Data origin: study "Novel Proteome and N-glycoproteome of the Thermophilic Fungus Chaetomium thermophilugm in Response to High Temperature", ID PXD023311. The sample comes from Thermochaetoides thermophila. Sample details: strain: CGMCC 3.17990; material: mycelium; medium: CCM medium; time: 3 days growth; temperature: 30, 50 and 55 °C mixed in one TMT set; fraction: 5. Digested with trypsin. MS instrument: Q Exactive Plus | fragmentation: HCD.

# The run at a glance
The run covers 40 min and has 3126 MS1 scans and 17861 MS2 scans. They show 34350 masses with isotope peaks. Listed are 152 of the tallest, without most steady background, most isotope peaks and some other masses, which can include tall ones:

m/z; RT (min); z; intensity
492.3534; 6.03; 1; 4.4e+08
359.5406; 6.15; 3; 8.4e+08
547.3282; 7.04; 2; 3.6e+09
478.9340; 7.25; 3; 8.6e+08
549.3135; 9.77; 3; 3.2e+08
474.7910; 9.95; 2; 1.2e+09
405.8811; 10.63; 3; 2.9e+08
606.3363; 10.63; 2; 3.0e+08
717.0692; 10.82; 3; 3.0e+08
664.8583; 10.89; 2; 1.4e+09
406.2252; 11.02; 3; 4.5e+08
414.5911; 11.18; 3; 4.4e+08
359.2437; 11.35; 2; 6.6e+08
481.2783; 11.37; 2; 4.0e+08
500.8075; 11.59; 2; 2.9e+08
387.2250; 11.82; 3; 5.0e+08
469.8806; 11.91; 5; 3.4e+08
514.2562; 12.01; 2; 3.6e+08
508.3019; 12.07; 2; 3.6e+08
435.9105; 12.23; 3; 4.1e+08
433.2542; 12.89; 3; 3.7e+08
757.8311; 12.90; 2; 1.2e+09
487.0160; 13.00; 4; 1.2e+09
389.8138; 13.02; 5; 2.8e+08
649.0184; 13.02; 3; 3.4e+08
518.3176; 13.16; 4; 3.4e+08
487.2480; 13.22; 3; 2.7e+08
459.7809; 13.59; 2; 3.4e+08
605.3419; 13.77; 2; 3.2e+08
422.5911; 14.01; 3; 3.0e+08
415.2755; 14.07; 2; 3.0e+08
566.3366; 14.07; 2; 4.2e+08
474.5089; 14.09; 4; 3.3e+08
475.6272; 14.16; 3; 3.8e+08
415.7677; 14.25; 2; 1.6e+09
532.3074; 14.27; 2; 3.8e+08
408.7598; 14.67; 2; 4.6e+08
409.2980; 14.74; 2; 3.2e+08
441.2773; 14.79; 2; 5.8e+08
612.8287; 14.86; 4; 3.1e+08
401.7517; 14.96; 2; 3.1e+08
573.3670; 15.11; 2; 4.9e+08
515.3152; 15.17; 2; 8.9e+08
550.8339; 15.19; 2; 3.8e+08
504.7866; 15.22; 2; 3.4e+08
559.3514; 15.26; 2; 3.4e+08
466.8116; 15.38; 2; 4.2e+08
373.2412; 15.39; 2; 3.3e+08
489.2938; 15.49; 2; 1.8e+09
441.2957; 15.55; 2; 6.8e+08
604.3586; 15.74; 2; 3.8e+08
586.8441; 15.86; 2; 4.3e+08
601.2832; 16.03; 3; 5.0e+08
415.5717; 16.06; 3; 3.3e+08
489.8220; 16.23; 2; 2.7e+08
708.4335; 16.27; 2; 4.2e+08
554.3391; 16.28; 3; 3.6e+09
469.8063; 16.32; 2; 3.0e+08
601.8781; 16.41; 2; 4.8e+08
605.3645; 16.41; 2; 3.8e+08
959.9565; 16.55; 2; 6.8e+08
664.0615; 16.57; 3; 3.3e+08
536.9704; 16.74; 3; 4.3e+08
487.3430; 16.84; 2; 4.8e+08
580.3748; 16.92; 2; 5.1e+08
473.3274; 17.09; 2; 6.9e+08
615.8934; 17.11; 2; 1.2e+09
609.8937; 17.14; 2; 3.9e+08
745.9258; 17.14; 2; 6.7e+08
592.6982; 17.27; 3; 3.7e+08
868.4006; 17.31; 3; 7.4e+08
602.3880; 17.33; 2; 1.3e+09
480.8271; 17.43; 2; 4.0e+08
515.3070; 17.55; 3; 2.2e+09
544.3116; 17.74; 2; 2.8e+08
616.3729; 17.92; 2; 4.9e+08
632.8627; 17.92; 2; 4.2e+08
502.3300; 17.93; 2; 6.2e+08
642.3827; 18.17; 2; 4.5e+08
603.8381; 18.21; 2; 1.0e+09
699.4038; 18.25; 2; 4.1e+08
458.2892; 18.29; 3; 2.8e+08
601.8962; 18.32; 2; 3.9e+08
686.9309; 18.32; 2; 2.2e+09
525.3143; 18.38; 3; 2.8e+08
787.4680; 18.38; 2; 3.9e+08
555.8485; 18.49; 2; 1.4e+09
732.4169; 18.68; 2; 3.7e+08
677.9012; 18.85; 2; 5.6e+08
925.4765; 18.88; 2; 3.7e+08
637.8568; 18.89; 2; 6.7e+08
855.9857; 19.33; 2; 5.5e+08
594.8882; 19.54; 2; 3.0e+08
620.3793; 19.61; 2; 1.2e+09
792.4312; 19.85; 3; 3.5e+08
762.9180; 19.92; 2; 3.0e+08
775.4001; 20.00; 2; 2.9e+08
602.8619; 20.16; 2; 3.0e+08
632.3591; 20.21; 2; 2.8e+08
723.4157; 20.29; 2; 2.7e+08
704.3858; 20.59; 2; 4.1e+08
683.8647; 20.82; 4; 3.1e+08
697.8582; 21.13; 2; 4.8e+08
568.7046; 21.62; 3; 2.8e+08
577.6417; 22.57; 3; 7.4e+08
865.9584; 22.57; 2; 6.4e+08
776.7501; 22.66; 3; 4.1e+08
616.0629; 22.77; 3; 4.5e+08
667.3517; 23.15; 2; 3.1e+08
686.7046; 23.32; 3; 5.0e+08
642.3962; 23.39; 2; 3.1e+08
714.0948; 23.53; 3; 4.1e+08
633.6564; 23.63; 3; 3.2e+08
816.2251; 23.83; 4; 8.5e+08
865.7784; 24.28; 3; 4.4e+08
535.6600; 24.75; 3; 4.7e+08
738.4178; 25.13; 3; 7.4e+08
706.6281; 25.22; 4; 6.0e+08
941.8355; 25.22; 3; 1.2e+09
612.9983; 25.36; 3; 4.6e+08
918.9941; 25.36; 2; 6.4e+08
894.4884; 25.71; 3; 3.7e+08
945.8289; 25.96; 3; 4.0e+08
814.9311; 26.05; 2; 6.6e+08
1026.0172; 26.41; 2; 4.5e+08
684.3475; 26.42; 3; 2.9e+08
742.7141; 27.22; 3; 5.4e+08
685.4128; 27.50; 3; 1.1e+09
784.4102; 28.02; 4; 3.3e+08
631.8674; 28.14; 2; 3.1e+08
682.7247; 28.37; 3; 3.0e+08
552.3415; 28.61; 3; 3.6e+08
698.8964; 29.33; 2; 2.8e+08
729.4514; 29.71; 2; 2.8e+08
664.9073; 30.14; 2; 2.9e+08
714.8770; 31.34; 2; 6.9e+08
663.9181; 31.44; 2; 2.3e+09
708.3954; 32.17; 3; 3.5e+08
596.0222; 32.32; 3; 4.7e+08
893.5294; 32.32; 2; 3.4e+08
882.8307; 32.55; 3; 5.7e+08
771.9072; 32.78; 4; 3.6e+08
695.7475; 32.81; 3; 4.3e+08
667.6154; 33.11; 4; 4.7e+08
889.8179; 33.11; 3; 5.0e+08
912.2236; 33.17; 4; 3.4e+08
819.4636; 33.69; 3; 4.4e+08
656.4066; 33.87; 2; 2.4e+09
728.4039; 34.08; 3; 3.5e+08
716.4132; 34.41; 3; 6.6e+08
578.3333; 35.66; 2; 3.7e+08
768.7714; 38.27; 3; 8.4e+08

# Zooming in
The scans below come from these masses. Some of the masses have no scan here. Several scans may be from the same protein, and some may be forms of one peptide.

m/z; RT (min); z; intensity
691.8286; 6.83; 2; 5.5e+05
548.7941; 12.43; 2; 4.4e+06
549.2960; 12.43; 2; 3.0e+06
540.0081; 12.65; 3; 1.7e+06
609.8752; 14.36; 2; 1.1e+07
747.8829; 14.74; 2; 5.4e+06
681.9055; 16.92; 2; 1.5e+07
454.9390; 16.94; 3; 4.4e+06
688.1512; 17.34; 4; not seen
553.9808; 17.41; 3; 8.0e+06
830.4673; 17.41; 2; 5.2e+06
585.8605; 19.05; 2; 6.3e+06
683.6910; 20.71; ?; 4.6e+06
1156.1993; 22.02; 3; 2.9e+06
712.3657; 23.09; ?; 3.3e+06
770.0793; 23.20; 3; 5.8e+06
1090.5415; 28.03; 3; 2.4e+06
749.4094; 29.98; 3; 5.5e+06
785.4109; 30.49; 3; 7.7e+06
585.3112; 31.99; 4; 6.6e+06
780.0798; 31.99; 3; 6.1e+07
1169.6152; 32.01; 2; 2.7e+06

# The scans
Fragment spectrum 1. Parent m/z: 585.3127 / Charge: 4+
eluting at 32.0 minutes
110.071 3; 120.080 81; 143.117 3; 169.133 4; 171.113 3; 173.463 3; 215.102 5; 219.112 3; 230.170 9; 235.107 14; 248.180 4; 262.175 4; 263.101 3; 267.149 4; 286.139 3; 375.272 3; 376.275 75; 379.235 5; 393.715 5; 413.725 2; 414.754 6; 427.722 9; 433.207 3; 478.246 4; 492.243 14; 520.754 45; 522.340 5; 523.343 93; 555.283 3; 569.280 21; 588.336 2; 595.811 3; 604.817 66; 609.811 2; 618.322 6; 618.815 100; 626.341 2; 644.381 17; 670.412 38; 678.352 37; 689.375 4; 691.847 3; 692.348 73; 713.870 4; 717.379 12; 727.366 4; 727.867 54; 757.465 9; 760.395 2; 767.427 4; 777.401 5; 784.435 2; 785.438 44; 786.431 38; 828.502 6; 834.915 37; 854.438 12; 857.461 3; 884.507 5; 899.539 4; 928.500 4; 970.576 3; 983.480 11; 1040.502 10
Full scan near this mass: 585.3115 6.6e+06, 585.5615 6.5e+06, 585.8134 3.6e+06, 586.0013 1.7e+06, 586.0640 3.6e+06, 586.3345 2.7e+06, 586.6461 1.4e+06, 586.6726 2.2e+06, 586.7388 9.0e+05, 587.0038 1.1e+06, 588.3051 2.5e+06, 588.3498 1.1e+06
Match: [TMT6plex]-VQMEHEGPVFAVDFFK[TMT6plex], confident
Source protein: mRNA export factor GLE2 (GLE2, G0SEA3, Chaetomium thermophilum)
Marked peaks:
376.275 → y1 +K[TMT6plex]
523.343 → y2 +F
262.175 → y2^2
670.412 → y3 +F
785.438 → y4 +D
884.507 → y5 +V
588.336 → b3 +[TMT6plex]-VQM
717.379 → b4 +E
854.438 → b5 +H
427.722 → b5^2
983.480 → b6 +E
492.243 → b6^2
1040.502 → b7 +G
520.754 → b7^2
569.280 → b8^2 +P
618.815 → b9^2 +V
692.348 → b10^2 +F
727.867 → b11^2 +A
777.401 → b12^2 +V
834.915 → b13^2 +D
767.427 → y4-H2O
609.811 → b9-H2O^2
143.117 → int(AV-CO)
171.113 → int(AV)
215.102 → int(VD)
219.112 → int(FA)
235.107 → int(DF-CO)
263.101 → int(DF)
286.139 → int(AVD)
433.207 → int(FAVD)
110.071 → imm(H)
120.080 → imm(F)
230.170 → tag ion

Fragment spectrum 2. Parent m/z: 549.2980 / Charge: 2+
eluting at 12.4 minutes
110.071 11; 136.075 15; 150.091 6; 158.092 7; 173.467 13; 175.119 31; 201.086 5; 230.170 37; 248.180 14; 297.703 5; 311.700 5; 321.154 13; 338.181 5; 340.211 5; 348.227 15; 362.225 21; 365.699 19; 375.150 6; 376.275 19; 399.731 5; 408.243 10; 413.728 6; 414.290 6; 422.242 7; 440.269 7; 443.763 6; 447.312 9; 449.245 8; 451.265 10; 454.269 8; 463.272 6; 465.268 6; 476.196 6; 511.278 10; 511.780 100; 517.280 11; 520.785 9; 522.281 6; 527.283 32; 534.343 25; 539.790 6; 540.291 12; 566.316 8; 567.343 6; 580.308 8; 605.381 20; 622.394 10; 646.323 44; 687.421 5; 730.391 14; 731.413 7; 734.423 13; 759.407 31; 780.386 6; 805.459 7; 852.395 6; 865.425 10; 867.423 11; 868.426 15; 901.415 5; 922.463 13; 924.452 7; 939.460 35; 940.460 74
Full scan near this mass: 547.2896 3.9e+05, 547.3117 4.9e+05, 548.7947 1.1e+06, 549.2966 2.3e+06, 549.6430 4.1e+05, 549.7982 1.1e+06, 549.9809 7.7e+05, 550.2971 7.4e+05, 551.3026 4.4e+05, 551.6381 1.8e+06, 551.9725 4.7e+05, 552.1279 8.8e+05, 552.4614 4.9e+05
Match: [TMT6plex]-SAEEIYR via the M+1 peak, confident
Source protein: RING-type domain-containing protein (CTHT_0064260, G0SEM3, Chaetomium thermophilum)
Marked peaks:
175.119 → y1 +R
338.181 → y2 +Y
451.265 → y3 +I
580.308 → y4 +E
780.386 → y6 +AE
517.280 → b3 +[TMT6plex]-SAE
646.323 → b4 +E
759.407 → b5 +I
922.463 → b6 +Y
158.092 → y1-NH3
321.154 → y2-NH3
731.413 → a5
539.790 → parent-H2O^2
136.075 → imm(Y)
230.170 → tag ion
540.291 → parent-H2O^2 isotope

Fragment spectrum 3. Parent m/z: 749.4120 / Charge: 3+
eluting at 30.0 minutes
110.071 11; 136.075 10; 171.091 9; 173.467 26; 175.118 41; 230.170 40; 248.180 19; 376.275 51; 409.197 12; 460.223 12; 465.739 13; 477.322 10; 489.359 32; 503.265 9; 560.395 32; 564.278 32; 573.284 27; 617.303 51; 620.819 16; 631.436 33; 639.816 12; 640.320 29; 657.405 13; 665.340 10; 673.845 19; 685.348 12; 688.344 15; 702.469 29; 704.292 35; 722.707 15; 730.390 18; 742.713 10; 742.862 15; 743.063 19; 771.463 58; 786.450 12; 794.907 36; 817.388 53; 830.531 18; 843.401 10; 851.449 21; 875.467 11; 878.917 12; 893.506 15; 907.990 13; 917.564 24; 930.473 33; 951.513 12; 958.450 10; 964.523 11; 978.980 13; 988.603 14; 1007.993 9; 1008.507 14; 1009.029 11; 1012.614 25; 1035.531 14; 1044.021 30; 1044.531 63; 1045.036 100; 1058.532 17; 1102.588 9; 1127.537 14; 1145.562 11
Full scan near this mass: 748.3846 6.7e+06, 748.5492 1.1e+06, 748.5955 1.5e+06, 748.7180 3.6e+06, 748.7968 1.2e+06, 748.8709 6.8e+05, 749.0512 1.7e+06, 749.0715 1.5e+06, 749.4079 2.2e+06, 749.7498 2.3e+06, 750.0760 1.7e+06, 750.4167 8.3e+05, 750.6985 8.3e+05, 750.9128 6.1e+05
Match: [TMT6plex]-ASN[Deamidated]NAELQSLASGAAAAIK[TMT6plex], probable; else [TMT6plex]-ASNN[Deamidated]AELQSLASGAAAAIK[TMT6plex], unlikely
Source protein: Carboxypeptidase M14A (CTHT_0018930, G0S2Y4, Chaetomium thermophilum)
Marked peaks, assuming the first:
376.275 → y1 +K[TMT6plex]
489.359 → y2 +I
560.395 → y3 +A
631.436 → y4 +A
702.469 → y5 +A
830.531 → y7 +GA
917.564 → y8 +S
988.603 → y9 +A
503.265 → b3 +[TMT6plex]-ASN[Deamidated]
617.303 → b4 +N
688.344 → b5 +A
817.388 → b6 +E
930.473 → b7 +L
1058.532 → b8 +Q
1145.562 → b9 +S
964.523 → y18-H2O^2
230.170 → tag ion

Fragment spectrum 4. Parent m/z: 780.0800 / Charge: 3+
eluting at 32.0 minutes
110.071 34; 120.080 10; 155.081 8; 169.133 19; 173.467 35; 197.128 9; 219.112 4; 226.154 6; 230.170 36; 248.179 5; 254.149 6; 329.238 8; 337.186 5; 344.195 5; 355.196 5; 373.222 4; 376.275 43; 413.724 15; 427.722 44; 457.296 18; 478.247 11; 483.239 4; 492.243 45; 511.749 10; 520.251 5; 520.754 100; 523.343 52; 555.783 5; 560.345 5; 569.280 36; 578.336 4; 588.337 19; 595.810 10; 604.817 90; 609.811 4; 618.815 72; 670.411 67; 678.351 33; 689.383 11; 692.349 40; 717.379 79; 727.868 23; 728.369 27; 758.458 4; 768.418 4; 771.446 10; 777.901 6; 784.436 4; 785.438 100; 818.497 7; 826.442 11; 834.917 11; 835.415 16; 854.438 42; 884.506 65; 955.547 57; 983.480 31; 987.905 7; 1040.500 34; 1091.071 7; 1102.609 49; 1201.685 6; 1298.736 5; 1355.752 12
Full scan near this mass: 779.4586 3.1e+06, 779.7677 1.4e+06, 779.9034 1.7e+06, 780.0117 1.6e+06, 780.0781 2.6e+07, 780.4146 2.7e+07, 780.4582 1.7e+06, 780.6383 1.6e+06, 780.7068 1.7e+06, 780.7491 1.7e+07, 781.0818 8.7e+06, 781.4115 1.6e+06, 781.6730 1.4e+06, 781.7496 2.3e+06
The same neutral mass as scan 1, at another charge and at about the same time. Recurring here: that scan's b10^2, b11^2, b13^2, y1, y2, y3, y4 and y5.
Match: [TMT6plex]-VQMEHEGPVFAVDFFK[TMT6plex], confident
Source protein: mRNA export factor GLE2 (GLE2, G0SEA3, Chaetomium thermophilum)
Marked peaks:
376.275 → y1 +K[TMT6plex]
523.343 → y2 +F
670.411 → y3 +F
785.438 → y4 +D
884.506 → y5 +V
955.547 → y6 +A
1102.609 → y7 +F
1201.685 → y8 +V
1298.736 → y9 +P
1355.752 → y10 +G
329.238 → b1 +[TMT6plex]-V
457.296 → b2 +Q
588.337 → b3 +M
717.379 → b4 +E
854.438 → b5 +H
427.722 → b5^2
983.480 → b6 +E
492.243 → b6^2
1040.500 → b7 +G
520.754 → b7^2
569.280 → b8^2 +P
618.815 → b9^2 +V
692.349 → b10^2 +F
727.868 → b11^2 +A
834.917 → b13^2 +VD
768.418 → y4-NH3
483.239 → b6-H2O^2
511.749 → b7-H2O^2
609.811 → b9-H2O^2
560.345 → a3
689.383 → a4
826.442 → a5
155.081 → int(GP)
169.133 → int(PV-CO)
197.128 → int(PV)
219.112 → int(FA)
254.149 → int(GPV)
344.195 → int(PVF)
110.071 → imm(H)
120.080 → imm(F)
230.170 → tag ion
728.369 → b11^2 isotope
835.415 → b13^2 isotope

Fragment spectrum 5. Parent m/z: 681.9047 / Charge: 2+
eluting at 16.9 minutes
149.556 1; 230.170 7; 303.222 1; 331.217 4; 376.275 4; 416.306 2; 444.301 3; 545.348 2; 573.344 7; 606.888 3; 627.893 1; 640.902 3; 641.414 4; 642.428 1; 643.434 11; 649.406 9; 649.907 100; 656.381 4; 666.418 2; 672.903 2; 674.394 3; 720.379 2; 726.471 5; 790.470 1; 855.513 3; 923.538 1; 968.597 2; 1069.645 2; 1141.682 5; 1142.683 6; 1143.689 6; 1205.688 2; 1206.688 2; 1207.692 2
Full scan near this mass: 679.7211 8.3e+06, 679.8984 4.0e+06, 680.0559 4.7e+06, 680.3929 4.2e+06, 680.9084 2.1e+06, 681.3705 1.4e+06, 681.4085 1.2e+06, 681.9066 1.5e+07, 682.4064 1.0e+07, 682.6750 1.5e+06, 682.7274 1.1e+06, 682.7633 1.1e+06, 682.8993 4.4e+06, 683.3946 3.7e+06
Match: [TMT6plex]-TIEM[Oxidation]PGLK[TMT6plex], confident
Source protein: Uncharacterized protein (CTHT_0003710, G0RZP6, Chaetomium thermophilum)
Marked peaks:
376.275 → y1 +K[TMT6plex]
643.434 → y4 +PGL
790.470 → y5 +M[Oxidation]
331.217 → b1 +[TMT6plex]-T
444.301 → b2 +I
573.344 → b3 +E
720.379 → b4 +M[Oxidation]
726.471 → y5-CH4SO
855.513 → y6-CH4SO
968.597 → y7-CH4SO
656.381 → b4-CH4SO
923.538 → b7-CH4SO
303.222 → a1
416.306 → a2
545.348 → a3
649.907 → parent-CH4SO^2
672.903 → parent-H2O^2
230.170 → tag ion

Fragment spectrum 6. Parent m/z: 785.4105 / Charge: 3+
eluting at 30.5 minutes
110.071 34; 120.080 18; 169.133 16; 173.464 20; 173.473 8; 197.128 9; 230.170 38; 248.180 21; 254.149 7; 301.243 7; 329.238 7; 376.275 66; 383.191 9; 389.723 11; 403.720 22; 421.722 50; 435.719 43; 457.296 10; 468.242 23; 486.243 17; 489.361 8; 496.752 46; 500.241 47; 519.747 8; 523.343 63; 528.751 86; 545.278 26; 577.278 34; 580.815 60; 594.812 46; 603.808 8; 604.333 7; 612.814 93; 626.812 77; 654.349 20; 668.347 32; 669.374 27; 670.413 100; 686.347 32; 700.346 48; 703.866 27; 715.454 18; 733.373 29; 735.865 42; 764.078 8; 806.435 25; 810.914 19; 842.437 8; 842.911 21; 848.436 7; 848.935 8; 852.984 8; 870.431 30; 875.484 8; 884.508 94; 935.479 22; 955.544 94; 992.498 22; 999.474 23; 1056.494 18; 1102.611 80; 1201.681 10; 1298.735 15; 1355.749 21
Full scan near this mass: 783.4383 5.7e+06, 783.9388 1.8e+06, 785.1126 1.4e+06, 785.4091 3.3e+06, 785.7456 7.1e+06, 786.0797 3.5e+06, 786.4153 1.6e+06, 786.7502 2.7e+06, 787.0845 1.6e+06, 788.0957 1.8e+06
Against scan 1, this peptide measures about 15.99 Da heavier. The peaks in common include that scan's y1, y2, y3 and y5. Shifted by that mass, divided by the ion's charge: scan 1's b3 to 604.333, b4 to 733.373, b5 to 870.431, b5^2 to 435.719, b6 to 999.474.
Match: [TMT6plex]-VQM[Oxidation]EHEGPVFAVDFFK[TMT6plex], confident
Source protein: mRNA export factor GLE2 (GLE2, G0SEA3, Chaetomium thermophilum)
Marked peaks:
376.275 → y1 +K[TMT6plex]
523.343 → y2 +F
670.413 → y3 +F
884.508 → y5 +VD
955.544 → y6 +A
1102.611 → y7 +F
1201.681 → y8 +V
1298.735 → y9 +P
1355.749 → y10 +G
329.238 → b1 +[TMT6plex]-V
457.296 → b2 +Q
604.333 → b3 +M[Oxidation]
733.373 → b4 +E
870.431 → b5 +H
435.719 → b5^2
999.474 → b6 +E
500.241 → b6^2
1056.494 → b7 +G
528.751 → b7^2
577.278 → b8^2 +P
626.812 → b9^2 +V
700.346 → b10^2 +F
735.865 → b11^2 +A
842.911 → b13^2 +VD
669.374 → y10-H2O^2
806.435 → b5-CH4SO
935.479 → b6-CH4SO
992.498 → b7-CH4SO
519.747 → b7-H2O^2
301.243 → a1
842.437 → a5
764.078 → parent-CH4SO^3
169.133 → int(PV-CO)
197.128 → int(PV)
254.149 → int(GPV)
383.191 → int(EGPV)
110.071 → imm(H)
120.080 → imm(F)
230.170 → tag ion

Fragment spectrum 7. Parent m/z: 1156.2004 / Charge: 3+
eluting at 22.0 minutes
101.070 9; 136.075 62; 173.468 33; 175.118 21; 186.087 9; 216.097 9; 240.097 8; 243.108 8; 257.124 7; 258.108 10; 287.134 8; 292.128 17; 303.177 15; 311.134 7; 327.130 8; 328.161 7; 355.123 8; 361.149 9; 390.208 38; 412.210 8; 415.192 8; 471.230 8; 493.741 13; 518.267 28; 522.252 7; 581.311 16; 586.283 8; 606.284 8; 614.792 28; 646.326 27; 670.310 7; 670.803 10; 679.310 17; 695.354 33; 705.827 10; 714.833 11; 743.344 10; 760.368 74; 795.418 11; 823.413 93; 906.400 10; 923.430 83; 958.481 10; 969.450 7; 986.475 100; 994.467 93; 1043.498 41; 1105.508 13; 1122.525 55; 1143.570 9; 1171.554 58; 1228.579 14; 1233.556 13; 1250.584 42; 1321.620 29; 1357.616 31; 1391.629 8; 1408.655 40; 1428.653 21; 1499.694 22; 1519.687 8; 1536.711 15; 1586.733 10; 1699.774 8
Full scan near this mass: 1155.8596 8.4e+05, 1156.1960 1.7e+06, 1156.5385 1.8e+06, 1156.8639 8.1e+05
Match: unknown

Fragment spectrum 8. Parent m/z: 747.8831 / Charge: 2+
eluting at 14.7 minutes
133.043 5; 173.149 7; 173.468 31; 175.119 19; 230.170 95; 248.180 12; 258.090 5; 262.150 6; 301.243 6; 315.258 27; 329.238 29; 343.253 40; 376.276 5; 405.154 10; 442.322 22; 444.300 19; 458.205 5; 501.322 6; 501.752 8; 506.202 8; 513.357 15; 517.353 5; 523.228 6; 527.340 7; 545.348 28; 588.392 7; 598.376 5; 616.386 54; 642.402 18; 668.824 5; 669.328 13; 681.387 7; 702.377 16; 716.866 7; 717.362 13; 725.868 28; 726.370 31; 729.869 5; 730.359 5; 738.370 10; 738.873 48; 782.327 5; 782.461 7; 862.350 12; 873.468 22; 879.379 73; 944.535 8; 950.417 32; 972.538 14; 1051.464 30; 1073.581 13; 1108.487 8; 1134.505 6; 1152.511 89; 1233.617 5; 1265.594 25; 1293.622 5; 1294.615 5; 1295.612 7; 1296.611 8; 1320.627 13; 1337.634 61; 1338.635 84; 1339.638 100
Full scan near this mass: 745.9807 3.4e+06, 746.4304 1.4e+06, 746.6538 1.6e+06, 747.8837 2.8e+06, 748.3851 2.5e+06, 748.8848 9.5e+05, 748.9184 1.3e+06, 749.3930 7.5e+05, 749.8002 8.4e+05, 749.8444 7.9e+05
Match: [TMT6plex]-LTTAPC[Carbamidomethyl]VTC[Carbamidomethyl]SR, confident
Source protein: RING-type domain-containing protein (CTHT_0064260, G0SEM3, Chaetomium thermophilum)
Marked peaks:
175.119 → y1 +R
262.150 → y2 +S
523.228 → y4 +TC[Carbamidomethyl]
782.327 → y6 +C[Carbamidomethyl]V
879.379 → y7 +P
950.417 → y8 +A
1051.464 → y9 +T
1152.511 → y10 +T
343.253 → b1 +[TMT6plex]-L
444.300 → b2 +T
545.348 → b3 +T
616.386 → b4 +A
873.468 → b6 +PC[Carbamidomethyl]
972.538 → b7 +V
1073.581 → b8 +T
1233.617 → b9 +C[Carbamidomethyl]
405.154 → y3-NH3
506.202 → y4-NH3
862.350 → y7-NH3
1134.505 → y10-H2O
527.340 → b3-H2O
598.376 → b4-H2O
315.258 → a1
517.353 → a3
588.392 → a4
944.535 → a7
738.873 → parent-H2O^2
258.090 → int(PC[Carbamidomethyl])
458.205 → int(PC[Carbamidomethyl]VT)
133.043 → imm(C(cam))
230.170 → tag ion

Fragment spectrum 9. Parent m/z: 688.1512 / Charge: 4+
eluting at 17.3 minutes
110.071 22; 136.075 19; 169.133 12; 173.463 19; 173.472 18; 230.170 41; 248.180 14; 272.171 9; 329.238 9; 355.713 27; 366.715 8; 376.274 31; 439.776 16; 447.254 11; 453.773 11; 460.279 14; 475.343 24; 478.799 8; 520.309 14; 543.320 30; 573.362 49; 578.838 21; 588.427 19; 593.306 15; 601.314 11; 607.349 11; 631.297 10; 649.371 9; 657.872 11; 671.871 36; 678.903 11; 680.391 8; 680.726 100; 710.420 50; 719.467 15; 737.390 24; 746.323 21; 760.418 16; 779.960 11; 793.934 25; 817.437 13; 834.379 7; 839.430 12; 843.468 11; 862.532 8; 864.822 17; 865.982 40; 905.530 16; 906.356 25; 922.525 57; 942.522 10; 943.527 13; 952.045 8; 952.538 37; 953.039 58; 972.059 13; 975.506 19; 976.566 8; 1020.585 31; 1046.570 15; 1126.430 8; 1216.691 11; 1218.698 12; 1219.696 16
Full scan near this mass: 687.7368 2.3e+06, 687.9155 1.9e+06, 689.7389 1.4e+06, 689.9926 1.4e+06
Match: [TMT6plex]-VMLHPVLGDEC[Carbamidomethyl]K[TMT6plex]PRPSVK[TMT6plex], confident
Source protein: mRNA export factor GLE2 (GLE2, G0SEA3, Chaetomium thermophilum)
Marked peaks:
376.274 → y1 +K[TMT6plex]
475.343 → y2 +V
779.960 → y9^2
520.309 → y9^3
865.982 → y11^2 +GD
922.525 → y12^2 +L
972.059 → y13^2 +V
1020.585 → y14^2 +P
680.726 → y14^3
329.238 → b1 +[TMT6plex]-V
460.279 → b2 +M
573.362 → b3 +L
710.420 → b4 +H
355.713 → b4^2
453.773 → b6^2 +PV
110.071 → imm(H)
230.170 → tag ion

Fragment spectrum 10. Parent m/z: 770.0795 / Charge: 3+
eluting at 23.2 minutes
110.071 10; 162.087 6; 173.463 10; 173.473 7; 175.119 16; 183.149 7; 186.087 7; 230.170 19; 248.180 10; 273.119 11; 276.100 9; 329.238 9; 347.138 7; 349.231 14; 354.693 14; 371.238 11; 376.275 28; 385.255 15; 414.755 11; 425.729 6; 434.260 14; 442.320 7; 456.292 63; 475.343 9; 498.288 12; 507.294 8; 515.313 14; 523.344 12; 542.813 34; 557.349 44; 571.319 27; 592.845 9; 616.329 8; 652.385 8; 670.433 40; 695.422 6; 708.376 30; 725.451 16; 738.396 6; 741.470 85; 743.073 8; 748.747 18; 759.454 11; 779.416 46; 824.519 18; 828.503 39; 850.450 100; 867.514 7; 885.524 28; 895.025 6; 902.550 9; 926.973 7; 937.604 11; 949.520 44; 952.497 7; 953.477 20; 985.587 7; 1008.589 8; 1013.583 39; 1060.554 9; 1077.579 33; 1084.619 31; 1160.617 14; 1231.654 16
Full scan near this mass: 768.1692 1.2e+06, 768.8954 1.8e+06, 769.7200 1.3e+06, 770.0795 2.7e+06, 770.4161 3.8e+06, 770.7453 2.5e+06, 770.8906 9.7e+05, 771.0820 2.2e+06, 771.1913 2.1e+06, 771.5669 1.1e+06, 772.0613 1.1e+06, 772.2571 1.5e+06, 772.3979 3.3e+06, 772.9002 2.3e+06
Match: [TMT6plex]-VLDLASGQAM[Oxidation]QVAAHDAPIR, confident
Source protein: mRNA export factor GLE2 (GLE2, G0SEA3, Chaetomium thermophilum)
Marked peaks:
175.119 → y1 +R
385.255 → y3 +PI
456.292 → y4 +A
571.319 → y5 +D
708.376 → y6 +H
354.693 → y6^2
779.416 → y7 +A
850.450 → y8 +A
425.729 → y8^2
949.520 → y9 +V
1077.579 → y10 +Q
329.238 → b1 +[TMT6plex]-V
442.320 → b2 +L
557.349 → b3 +D
670.433 → b4 +L
741.470 → b5 +A
828.503 → b6 +S
885.524 → b7 +G
1013.583 → b8 +Q
1084.619 → b9 +A
1231.654 → b10 +M[Oxidation]
926.973 → b16^2
1060.554 → y10-NH3
1160.617 → y11-CH4SO
867.514 → b7-H2O
985.587 → a8
748.747 → parent-CH4SO^3
186.087 → int(GQ)
273.119 → int(SGQ)
276.100 → int(M[Oxidation]Q)
347.138 → int(QAM[Oxidation])
110.071 → imm(H)
230.170 → tag ion

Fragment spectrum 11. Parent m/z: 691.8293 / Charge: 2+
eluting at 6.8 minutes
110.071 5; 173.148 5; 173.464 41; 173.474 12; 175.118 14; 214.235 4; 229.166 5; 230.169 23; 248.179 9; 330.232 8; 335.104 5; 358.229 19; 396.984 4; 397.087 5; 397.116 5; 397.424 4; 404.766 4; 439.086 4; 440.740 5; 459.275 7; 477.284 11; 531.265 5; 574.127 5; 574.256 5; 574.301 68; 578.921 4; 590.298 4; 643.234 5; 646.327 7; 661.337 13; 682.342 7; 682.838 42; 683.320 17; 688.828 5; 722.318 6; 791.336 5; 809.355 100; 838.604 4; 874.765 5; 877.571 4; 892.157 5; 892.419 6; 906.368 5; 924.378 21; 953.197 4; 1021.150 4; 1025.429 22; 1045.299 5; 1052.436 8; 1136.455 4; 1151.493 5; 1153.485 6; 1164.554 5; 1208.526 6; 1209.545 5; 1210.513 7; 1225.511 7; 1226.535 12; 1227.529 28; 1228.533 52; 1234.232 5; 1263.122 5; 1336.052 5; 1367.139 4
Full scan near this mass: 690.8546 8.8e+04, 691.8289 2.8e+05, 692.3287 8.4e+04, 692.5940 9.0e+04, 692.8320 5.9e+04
Match: [TMT6plex]-QTN[Deamidated]SGSSC[Carbamidomethyl]VGR, confident
Source protein: Carboxypeptidase M14A (CTHT_0018930, G0S2Y4, Chaetomium thermophilum)
Marked peaks:
175.118 → y1 +R
722.318 → y7
809.355 → y8 +S
924.378 → y9 +N[Deamidated]
1025.429 → y10 +T
358.229 → b1 +[TMT6plex]-Q
459.275 → b2 +T
574.301 → b3 +N[Deamidated]
661.337 → b4 +S
892.419 → b7 +GSS
1052.436 → b8 +C[Carbamidomethyl]
1208.526 → b10 +VG
791.336 → y8-H2O
906.368 → y9-H2O
330.232 → a1
683.320 → parent-NH3^2
335.104 → int(SSC[Carbamidomethyl])
230.169 → tag ion

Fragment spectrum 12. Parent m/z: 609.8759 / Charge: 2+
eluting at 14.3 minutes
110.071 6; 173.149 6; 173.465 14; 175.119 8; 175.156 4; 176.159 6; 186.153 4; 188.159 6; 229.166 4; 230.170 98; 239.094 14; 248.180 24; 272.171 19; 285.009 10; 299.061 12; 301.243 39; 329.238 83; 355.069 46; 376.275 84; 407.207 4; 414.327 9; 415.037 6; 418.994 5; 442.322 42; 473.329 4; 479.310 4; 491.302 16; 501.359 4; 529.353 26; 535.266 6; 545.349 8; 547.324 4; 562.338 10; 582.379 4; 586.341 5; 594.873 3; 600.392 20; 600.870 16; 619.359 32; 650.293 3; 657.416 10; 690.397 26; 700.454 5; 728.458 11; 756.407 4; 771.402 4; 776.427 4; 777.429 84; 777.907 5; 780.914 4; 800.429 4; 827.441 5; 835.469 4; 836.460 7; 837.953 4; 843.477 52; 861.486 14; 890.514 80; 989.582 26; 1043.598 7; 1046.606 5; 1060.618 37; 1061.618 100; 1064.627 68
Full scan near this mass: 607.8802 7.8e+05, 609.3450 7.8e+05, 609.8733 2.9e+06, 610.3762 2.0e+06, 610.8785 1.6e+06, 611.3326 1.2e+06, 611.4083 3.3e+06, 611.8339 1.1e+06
Match: [TMT6plex]-VISAGADK[TMT6plex], confident
Source protein: mRNA export factor GLE2 (GLE2, G0SEA3, Chaetomium thermophilum)
Marked peaks:
376.275 → y1 +K[TMT6plex]
491.302 → y2 +D
562.338 → y3 +A
619.359 → y4 +G
690.397 → y5 +A
777.429 → y6 +S
890.514 → y7 +I
329.238 → b1 +[TMT6plex]-V
442.322 → b2 +I
529.353 → b3 +S
600.392 → b4 +A
657.416 → b5 +G
843.477 → b7 +AD
582.379 → b4-H2O
301.243 → a1
414.327 → a2
501.359 → a3
600.870 → parent-H2O^2
230.170 → tag ion

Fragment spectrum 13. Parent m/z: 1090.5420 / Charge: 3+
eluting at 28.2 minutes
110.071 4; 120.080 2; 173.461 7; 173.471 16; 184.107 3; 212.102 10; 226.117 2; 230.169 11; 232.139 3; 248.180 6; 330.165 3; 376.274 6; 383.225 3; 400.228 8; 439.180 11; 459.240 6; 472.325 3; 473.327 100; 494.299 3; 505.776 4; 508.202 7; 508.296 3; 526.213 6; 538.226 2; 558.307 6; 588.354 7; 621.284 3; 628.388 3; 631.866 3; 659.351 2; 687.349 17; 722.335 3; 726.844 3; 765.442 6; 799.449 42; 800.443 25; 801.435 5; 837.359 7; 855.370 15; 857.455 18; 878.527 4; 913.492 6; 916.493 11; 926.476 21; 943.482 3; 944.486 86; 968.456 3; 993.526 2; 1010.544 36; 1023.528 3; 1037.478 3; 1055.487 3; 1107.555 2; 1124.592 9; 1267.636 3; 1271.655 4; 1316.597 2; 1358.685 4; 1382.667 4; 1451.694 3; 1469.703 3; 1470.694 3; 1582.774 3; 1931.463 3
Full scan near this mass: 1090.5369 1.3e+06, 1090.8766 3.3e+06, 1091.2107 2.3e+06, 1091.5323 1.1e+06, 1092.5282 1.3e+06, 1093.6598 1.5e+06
Match: [TMT6plex]-NDVELGSPPEDSITDLSFNPNPNDPK[TMT6plex], confident
Source protein: mRNA export factor GLE2 (GLE2, G0SEA3, Chaetomium thermophilum)
Marked peaks:
376.274 → y1 +K[TMT6plex]
473.327 → y2 +P
588.354 → y3 +D
799.449 → y5 +PN
400.228 → y5^2
913.492 → y6 +N
1010.544 → y7 +P
505.776 → y7^2
1124.592 → y8 +N
1271.655 → y9 +F
1358.685 → y10 +S
459.240 → b2 +[TMT6plex]-ND
558.307 → b3 +V
687.349 → b4 +E
857.455 → b6 +LG
944.486 → b7 +S
1267.636 → b10 +PPE
1382.667 → b11 +D
1469.703 → b12 +S
1582.774 → b13 +I
993.526 → y7-NH3
1107.555 → y8-NH3
926.476 → b7-H2O
1023.528 → b8-H2O
1451.694 → b12-H2O
659.351 → a4
916.493 → a7
184.107 → int(NP-CO)
212.102 → int(NP)
330.165 → int(ITD)
439.180 → int(PPED)
526.213 → int(PPEDS)
538.226 → int(PNPND)
120.080 → imm(F)
230.169 → tag ion
1470.694 → b12 isotope

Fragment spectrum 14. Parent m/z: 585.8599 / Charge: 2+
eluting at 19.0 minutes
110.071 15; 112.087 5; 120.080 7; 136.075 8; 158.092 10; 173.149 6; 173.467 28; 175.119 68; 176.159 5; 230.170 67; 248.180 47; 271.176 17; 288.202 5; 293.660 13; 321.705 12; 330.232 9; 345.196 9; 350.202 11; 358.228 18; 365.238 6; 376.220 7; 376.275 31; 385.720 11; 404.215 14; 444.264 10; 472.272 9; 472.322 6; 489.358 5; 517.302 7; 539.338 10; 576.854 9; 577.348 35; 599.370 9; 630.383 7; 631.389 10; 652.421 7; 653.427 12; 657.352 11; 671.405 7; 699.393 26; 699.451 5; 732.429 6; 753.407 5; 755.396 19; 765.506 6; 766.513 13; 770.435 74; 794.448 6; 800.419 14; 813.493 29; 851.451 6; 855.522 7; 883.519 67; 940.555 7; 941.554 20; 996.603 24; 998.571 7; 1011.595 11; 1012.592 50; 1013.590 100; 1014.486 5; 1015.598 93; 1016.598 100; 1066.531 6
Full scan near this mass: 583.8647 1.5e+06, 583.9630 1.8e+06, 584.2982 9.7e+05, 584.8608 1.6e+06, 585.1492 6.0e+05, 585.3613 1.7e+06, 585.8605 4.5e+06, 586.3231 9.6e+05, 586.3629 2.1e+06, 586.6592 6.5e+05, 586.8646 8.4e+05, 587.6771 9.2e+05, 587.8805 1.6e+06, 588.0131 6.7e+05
Match: [TMT6plex]-QNNLALLR, confident
Source protein: Golgi SNAP receptor complex member 1 (CTHT_0009630, G0S0D5, Chaetomium thermophilum)
Marked peaks:
175.119 → y1 +R
288.202 → y2 +L
472.322 → y4 +AL
699.451 → y6 +NL
813.493 → y7 +N
358.228 → b1 +[TMT6plex]-Q
472.272 → b2 +N
699.393 → b4 +NL
770.435 → b5 +A
883.519 → b6 +L
996.603 → b7 +L
158.092 → y1-NH3
271.176 → y2-NH3
753.407 → b5-NH3
330.232 → a1
671.405 → a4
855.522 → a6
576.854 → parent-H2O^2
577.348 → parent-NH3^2
112.087 → imm(R-NH3)
230.170 → tag ion

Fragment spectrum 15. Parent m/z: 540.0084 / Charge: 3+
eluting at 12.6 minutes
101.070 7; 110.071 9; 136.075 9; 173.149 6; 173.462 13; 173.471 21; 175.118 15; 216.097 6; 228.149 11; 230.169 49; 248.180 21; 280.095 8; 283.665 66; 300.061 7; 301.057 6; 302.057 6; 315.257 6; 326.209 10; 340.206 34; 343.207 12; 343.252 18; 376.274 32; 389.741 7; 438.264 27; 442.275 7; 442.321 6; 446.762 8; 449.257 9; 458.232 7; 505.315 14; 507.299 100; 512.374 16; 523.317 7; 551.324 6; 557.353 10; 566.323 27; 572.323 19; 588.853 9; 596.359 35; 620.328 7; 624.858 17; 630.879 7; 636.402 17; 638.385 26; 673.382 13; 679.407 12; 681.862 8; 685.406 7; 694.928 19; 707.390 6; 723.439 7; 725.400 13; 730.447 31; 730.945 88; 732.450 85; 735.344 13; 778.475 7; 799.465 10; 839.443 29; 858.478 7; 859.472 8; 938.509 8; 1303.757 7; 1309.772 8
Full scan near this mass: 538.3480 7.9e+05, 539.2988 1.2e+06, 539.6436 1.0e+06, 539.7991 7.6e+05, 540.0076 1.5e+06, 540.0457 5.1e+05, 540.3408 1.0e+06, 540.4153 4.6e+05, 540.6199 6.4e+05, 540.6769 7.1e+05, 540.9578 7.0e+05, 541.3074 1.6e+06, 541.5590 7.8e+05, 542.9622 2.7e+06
Match: [TMT6plex]-IVAQK[TMT6plex]DEK[TMT6plex], possible
Source protein: tRNA methyltransferase-like protein (CTHT_0067060, G0SGP2, Chaetomium thermophilum), if the peptide is right
Marked peaks:
376.274 → y1 +K[TMT6plex]
505.315 → y2 +E
588.853 → y6^2
638.385 → y7^2 +V
343.252 → b1 +[TMT6plex]-I
442.321 → b2 +V
557.353 → b6^2
315.257 → a1
101.070 → imm(Q)
230.169 → tag ion
Likely interfering peptide: [TMT6plex]-AHQLVNEGYK[TMT6plex] [z=3] - b2 438.264, b3 566.323, y3 596.359, b4 679.407, y4 725.400, b5 778.475, y5 839.443, y6 938.509

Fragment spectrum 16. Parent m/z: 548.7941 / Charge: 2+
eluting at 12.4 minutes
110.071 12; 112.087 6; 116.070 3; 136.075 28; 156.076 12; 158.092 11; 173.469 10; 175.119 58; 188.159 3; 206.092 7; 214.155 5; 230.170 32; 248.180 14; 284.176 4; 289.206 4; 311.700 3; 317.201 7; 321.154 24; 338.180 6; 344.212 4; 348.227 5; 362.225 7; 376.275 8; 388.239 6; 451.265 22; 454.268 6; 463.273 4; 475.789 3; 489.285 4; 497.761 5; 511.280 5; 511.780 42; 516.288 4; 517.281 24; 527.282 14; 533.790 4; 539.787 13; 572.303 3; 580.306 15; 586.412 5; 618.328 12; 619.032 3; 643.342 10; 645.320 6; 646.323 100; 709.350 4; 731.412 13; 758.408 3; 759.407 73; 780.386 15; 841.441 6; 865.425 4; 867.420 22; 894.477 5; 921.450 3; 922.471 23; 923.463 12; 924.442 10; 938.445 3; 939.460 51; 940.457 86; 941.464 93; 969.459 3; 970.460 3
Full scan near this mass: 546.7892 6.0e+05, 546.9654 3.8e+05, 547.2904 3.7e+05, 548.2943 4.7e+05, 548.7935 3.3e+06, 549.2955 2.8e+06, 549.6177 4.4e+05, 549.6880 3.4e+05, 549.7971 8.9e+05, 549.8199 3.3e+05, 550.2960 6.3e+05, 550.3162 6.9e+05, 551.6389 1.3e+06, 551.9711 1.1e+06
Match: [TMT6plex]-SAEEIYR, confident
Source protein: RING-type domain-containing protein (CTHT_0064260, G0SEM3, Chaetomium thermophilum)
Marked peaks:
175.119 → y1 +R
338.180 → y2 +Y
451.265 → y3 +I
580.306 → y4 +E
709.350 → y5 +E
780.386 → y6 +A
317.201 → b1 +[TMT6plex]-S
388.239 → b2 +A
517.281 → b3 +E
646.323 → b4 +E
759.407 → b5 +I
922.471 → b6 +Y
158.092 → y1-NH3
321.154 → y2-NH3
289.206 → a1
489.285 → a3
618.328 → a4
731.412 → a5
894.477 → a6
539.787 → parent-H2O^2
112.087 → imm(R-NH3)
136.075 → imm(Y)
230.170 → tag ion

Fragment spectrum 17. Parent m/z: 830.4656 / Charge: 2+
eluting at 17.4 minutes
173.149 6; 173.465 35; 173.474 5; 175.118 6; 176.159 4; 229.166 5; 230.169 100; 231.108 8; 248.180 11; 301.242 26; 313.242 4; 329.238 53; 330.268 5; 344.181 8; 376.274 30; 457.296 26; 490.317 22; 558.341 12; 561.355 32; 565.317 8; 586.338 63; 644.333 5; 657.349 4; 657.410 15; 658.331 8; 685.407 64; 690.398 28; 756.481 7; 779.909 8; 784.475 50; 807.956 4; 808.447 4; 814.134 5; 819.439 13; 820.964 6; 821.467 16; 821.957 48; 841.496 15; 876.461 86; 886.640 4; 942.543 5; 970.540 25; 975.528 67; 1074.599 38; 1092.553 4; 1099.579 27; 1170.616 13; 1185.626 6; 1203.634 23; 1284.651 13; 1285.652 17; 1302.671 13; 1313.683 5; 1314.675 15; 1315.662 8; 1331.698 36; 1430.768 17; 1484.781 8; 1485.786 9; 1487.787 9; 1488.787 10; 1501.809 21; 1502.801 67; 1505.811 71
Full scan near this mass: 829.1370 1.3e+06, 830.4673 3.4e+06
Match: [TMT6plex]-VQEVVGEEANK[TMT6plex], confident
Source protein: tRNA methyltransferase-like protein (CTHT_0067060, G0SGP2, Chaetomium thermophilum)
Marked peaks:
376.274 → y1 +K[TMT6plex]
490.317 → y2 +N
561.355 → y3 +A
690.398 → y4 +E
819.439 → y5 +E
876.461 → y6 +G
975.528 → y7 +V
1074.599 → y8 +V
1203.634 → y9 +E
1331.698 → y10 +Q
329.238 → b1 +[TMT6plex]-V
457.296 → b2 +Q
586.338 → b3 +E
685.407 → b4 +V
784.475 → b5 +V
841.496 → b6 +G
970.540 → b7 +E
1099.579 → b8 +E
1170.616 → b9 +A
1284.651 → b10 +N
1185.626 → y9-H2O
1313.683 → y10-H2O
1314.675 → y10-NH3
657.349 → y10-H2O^2
301.242 → a1
558.341 → a3
657.410 → a4
756.481 → a5
942.543 → a7
821.467 → parent-H2O^2
821.957 → parent-NH3^2
230.169 → tag ion
1285.652 → b10 isotope

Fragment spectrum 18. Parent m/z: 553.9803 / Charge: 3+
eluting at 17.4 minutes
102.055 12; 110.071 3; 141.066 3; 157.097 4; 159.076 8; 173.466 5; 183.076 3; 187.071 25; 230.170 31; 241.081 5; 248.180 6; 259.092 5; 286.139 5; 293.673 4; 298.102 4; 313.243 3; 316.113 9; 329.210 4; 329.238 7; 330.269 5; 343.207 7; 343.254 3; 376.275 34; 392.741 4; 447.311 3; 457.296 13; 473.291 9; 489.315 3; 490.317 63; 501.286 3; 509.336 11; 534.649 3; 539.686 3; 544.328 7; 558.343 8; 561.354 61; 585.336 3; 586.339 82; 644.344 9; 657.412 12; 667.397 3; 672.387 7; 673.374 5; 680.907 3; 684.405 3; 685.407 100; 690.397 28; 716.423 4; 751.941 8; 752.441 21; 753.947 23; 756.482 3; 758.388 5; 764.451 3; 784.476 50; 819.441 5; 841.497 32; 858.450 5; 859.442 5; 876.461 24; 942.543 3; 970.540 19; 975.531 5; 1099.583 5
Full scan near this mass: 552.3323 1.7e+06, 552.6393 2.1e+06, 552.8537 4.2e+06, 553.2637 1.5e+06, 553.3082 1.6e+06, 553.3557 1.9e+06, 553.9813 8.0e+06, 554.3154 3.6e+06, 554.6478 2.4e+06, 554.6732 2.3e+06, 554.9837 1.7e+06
Same neutral mass as scan 17, in a different charge state and at about the same time. The peaks in common include that scan's b8, y1, y2, y3, y4, y5, y6 and y7.
Match: [TMT6plex]-VQEVVGEEANK[TMT6plex], confident
Source protein: tRNA methyltransferase-like protein (CTHT_0067060, G0SGP2, Chaetomium thermophilum)
Marked peaks:
376.275 → y1 +K[TMT6plex]
490.317 → y2 +N
561.354 → y3 +A
690.397 → y4 +E
819.441 → y5 +E
876.461 → y6 +G
975.531 → y7 +V
329.238 → b1 +[TMT6plex]-V
457.296 → b2 +Q
586.339 → b3 +E
685.407 → b4 +V
784.476 → b5 +V
841.497 → b6 +G
970.540 → b7 +E
1099.583 → b8 +E
473.291 → y2-NH3
544.328 → y3-NH3
672.387 → y4-H2O
673.374 → y4-NH3
858.450 → y6-H2O
859.442 → y6-NH3
667.397 → b4-H2O
558.343 → a3
657.412 → a4
756.482 → a5
942.543 → a7
157.097 → int(VG)
159.076 → int(GE-CO)
187.071 → int(GE)
241.081 → int(EE-H2O)
259.092 → int(EE)
286.139 → int(VGE)
298.102 → int(GEE-H2O)
316.113 → int(GEE)
102.055 → imm(E)
230.170 → tag ion

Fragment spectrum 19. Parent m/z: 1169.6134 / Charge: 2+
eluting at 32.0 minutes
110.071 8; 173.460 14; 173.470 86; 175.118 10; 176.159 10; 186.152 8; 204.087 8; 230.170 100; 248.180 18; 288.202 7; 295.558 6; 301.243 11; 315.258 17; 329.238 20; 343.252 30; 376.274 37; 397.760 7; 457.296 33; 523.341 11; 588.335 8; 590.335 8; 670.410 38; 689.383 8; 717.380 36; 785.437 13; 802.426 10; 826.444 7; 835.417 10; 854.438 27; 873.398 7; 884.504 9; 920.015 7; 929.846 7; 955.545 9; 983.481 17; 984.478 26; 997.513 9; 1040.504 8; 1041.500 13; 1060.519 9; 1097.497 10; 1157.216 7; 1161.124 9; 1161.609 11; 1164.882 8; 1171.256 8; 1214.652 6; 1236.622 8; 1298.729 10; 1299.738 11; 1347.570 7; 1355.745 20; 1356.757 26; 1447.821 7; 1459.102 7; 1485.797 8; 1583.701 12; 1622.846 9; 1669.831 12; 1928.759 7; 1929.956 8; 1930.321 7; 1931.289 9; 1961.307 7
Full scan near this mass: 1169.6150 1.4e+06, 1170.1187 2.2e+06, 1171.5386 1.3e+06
The same neutral mass as scan 4, in a different charge state and at about the same time. The peaks in common include scan 4's y1, y2, y3, y4, y5, y6, y9 and y10.
Match: [TMT6plex]-VQMEHEGPVFAVDFFK[TMT6plex], confident
Source protein: mRNA export factor GLE2 (GLE2, G0SEA3, Chaetomium thermophilum)
Marked peaks:
376.274 → y1 +K[TMT6plex]
523.341 → y2 +F
670.410 → y3 +F
785.437 → y4 +D
884.504 → y5 +V
955.545 → y6 +A
1298.729 → y9 +PVF
1355.745 → y10 +G
329.238 → b1 +[TMT6plex]-V
457.296 → b2 +Q
588.335 → b3 +M
717.380 → b4 +E
854.438 → b5 +H
983.481 → b6 +E
1040.504 → b7 +G
1236.622 → b9 +PV
802.426 → y12-H2O^2
301.243 → a1
689.383 → a4
826.444 → a5
110.071 → imm(H)
230.170 → tag ion
1299.738 → y9 isotope
1356.757 → y10 isotope

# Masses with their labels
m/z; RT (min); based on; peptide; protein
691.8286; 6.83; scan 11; [TMT6plex]-QTN[Deamidated]SGSSC[Carbamidomethyl]VGR; Carboxypeptidase M14A (G0S2Y4)
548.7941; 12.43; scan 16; [TMT6plex]-SAEEIYR; RING-type domain-containing protein (G0SEM3)
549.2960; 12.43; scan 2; [TMT6plex]-SAEEIYR via the M+1 peak; RING-type domain-containing protein (G0SEM3)
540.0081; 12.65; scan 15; [TMT6plex]-IVAQK[TMT6plex]DEK[TMT6plex] (only a guess); tRNA methyltransferase-like protein (G0SGP2), if the peptide is right
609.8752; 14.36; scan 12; [TMT6plex]-VISAGADK[TMT6plex]; GLE2
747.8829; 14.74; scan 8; [TMT6plex]-LTTAPC[Carbamidomethyl]VTC[Carbamidomethyl]SR; RING-type domain-containing protein (G0SEM3)
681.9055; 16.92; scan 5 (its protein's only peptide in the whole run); [TMT6plex]-TIEM[Oxidation]PGLK[TMT6plex]; Uncharacterized protein (G0RZP6) (rests on one peptide)
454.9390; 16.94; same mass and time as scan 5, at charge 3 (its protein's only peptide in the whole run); [TMT6plex]-TIEM[Oxidation]PGLK[TMT6plex]; Uncharacterized protein (G0RZP6) (rests on one peptide)
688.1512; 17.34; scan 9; [TMT6plex]-VMLHPVLGDEC[Carbamidomethyl]K[TMT6plex]PRPSVK[TMT6plex]; GLE2
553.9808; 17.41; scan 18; [TMT6plex]-VQEVVGEEANK[TMT6plex]; tRNA methyltransferase-like protein (G0SGP2)
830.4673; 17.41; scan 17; [TMT6plex]-VQEVVGEEANK[TMT6plex]; tRNA methyltransferase-like protein (G0SGP2)
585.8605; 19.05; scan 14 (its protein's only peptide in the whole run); [TMT6plex]-QNNLALLR; Golgi SNAP receptor complex member 1 (G0S0D5) (rests on one peptide)
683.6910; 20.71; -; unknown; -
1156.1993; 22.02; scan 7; unknown; -
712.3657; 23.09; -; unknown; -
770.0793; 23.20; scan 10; [TMT6plex]-VLDLASGQAM[Oxidation]QVAAHDAPIR; GLE2
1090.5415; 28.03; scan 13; [TMT6plex]-NDVELGSPPEDSITDLSFNPNPNDPK[TMT6plex]; GLE2
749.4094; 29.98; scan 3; [TMT6plex]-ASN[Deamidated]NAELQSLASGAAAAIK[TMT6plex] (site uncertain); Carboxypeptidase M14A (G0S2Y4)
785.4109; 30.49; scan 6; [TMT6plex]-VQM[Oxidation]EHEGPVFAVDFFK[TMT6plex]; GLE2
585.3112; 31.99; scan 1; [TMT6plex]-VQMEHEGPVFAVDFFK[TMT6plex]; GLE2
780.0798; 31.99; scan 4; [TMT6plex]-VQMEHEGPVFAVDFFK[TMT6plex]; GLE2
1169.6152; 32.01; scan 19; [TMT6plex]-VQMEHEGPVFAVDFFK[TMT6plex]; GLE2

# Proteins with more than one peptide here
- Scans 1, 4, 6, 9, 10, 12, 13 and 19: 5 peptides of mRNA export factor GLE2 (GLE2, G0SEA3, Chaetomium thermophilum). These scans cover residues 21-46, 73-88, 93-100, 104-123 and 338-355 of its 357 residues.
- Scans 2, 8 and 16: 2 peptides of RING-type domain-containing protein (CTHT_0064260, G0SEM3, Chaetomium thermophilum). These scans cover residues 753-763 and 1072-1078 of its 1106 residues.
- Scans 3 and 11: 2 peptides of Carboxypeptidase M14A (CTHT_0018930, G0S2Y4, Chaetomium thermophilum). These scans cover residues 242-252 and 329-347 of its 422 residues.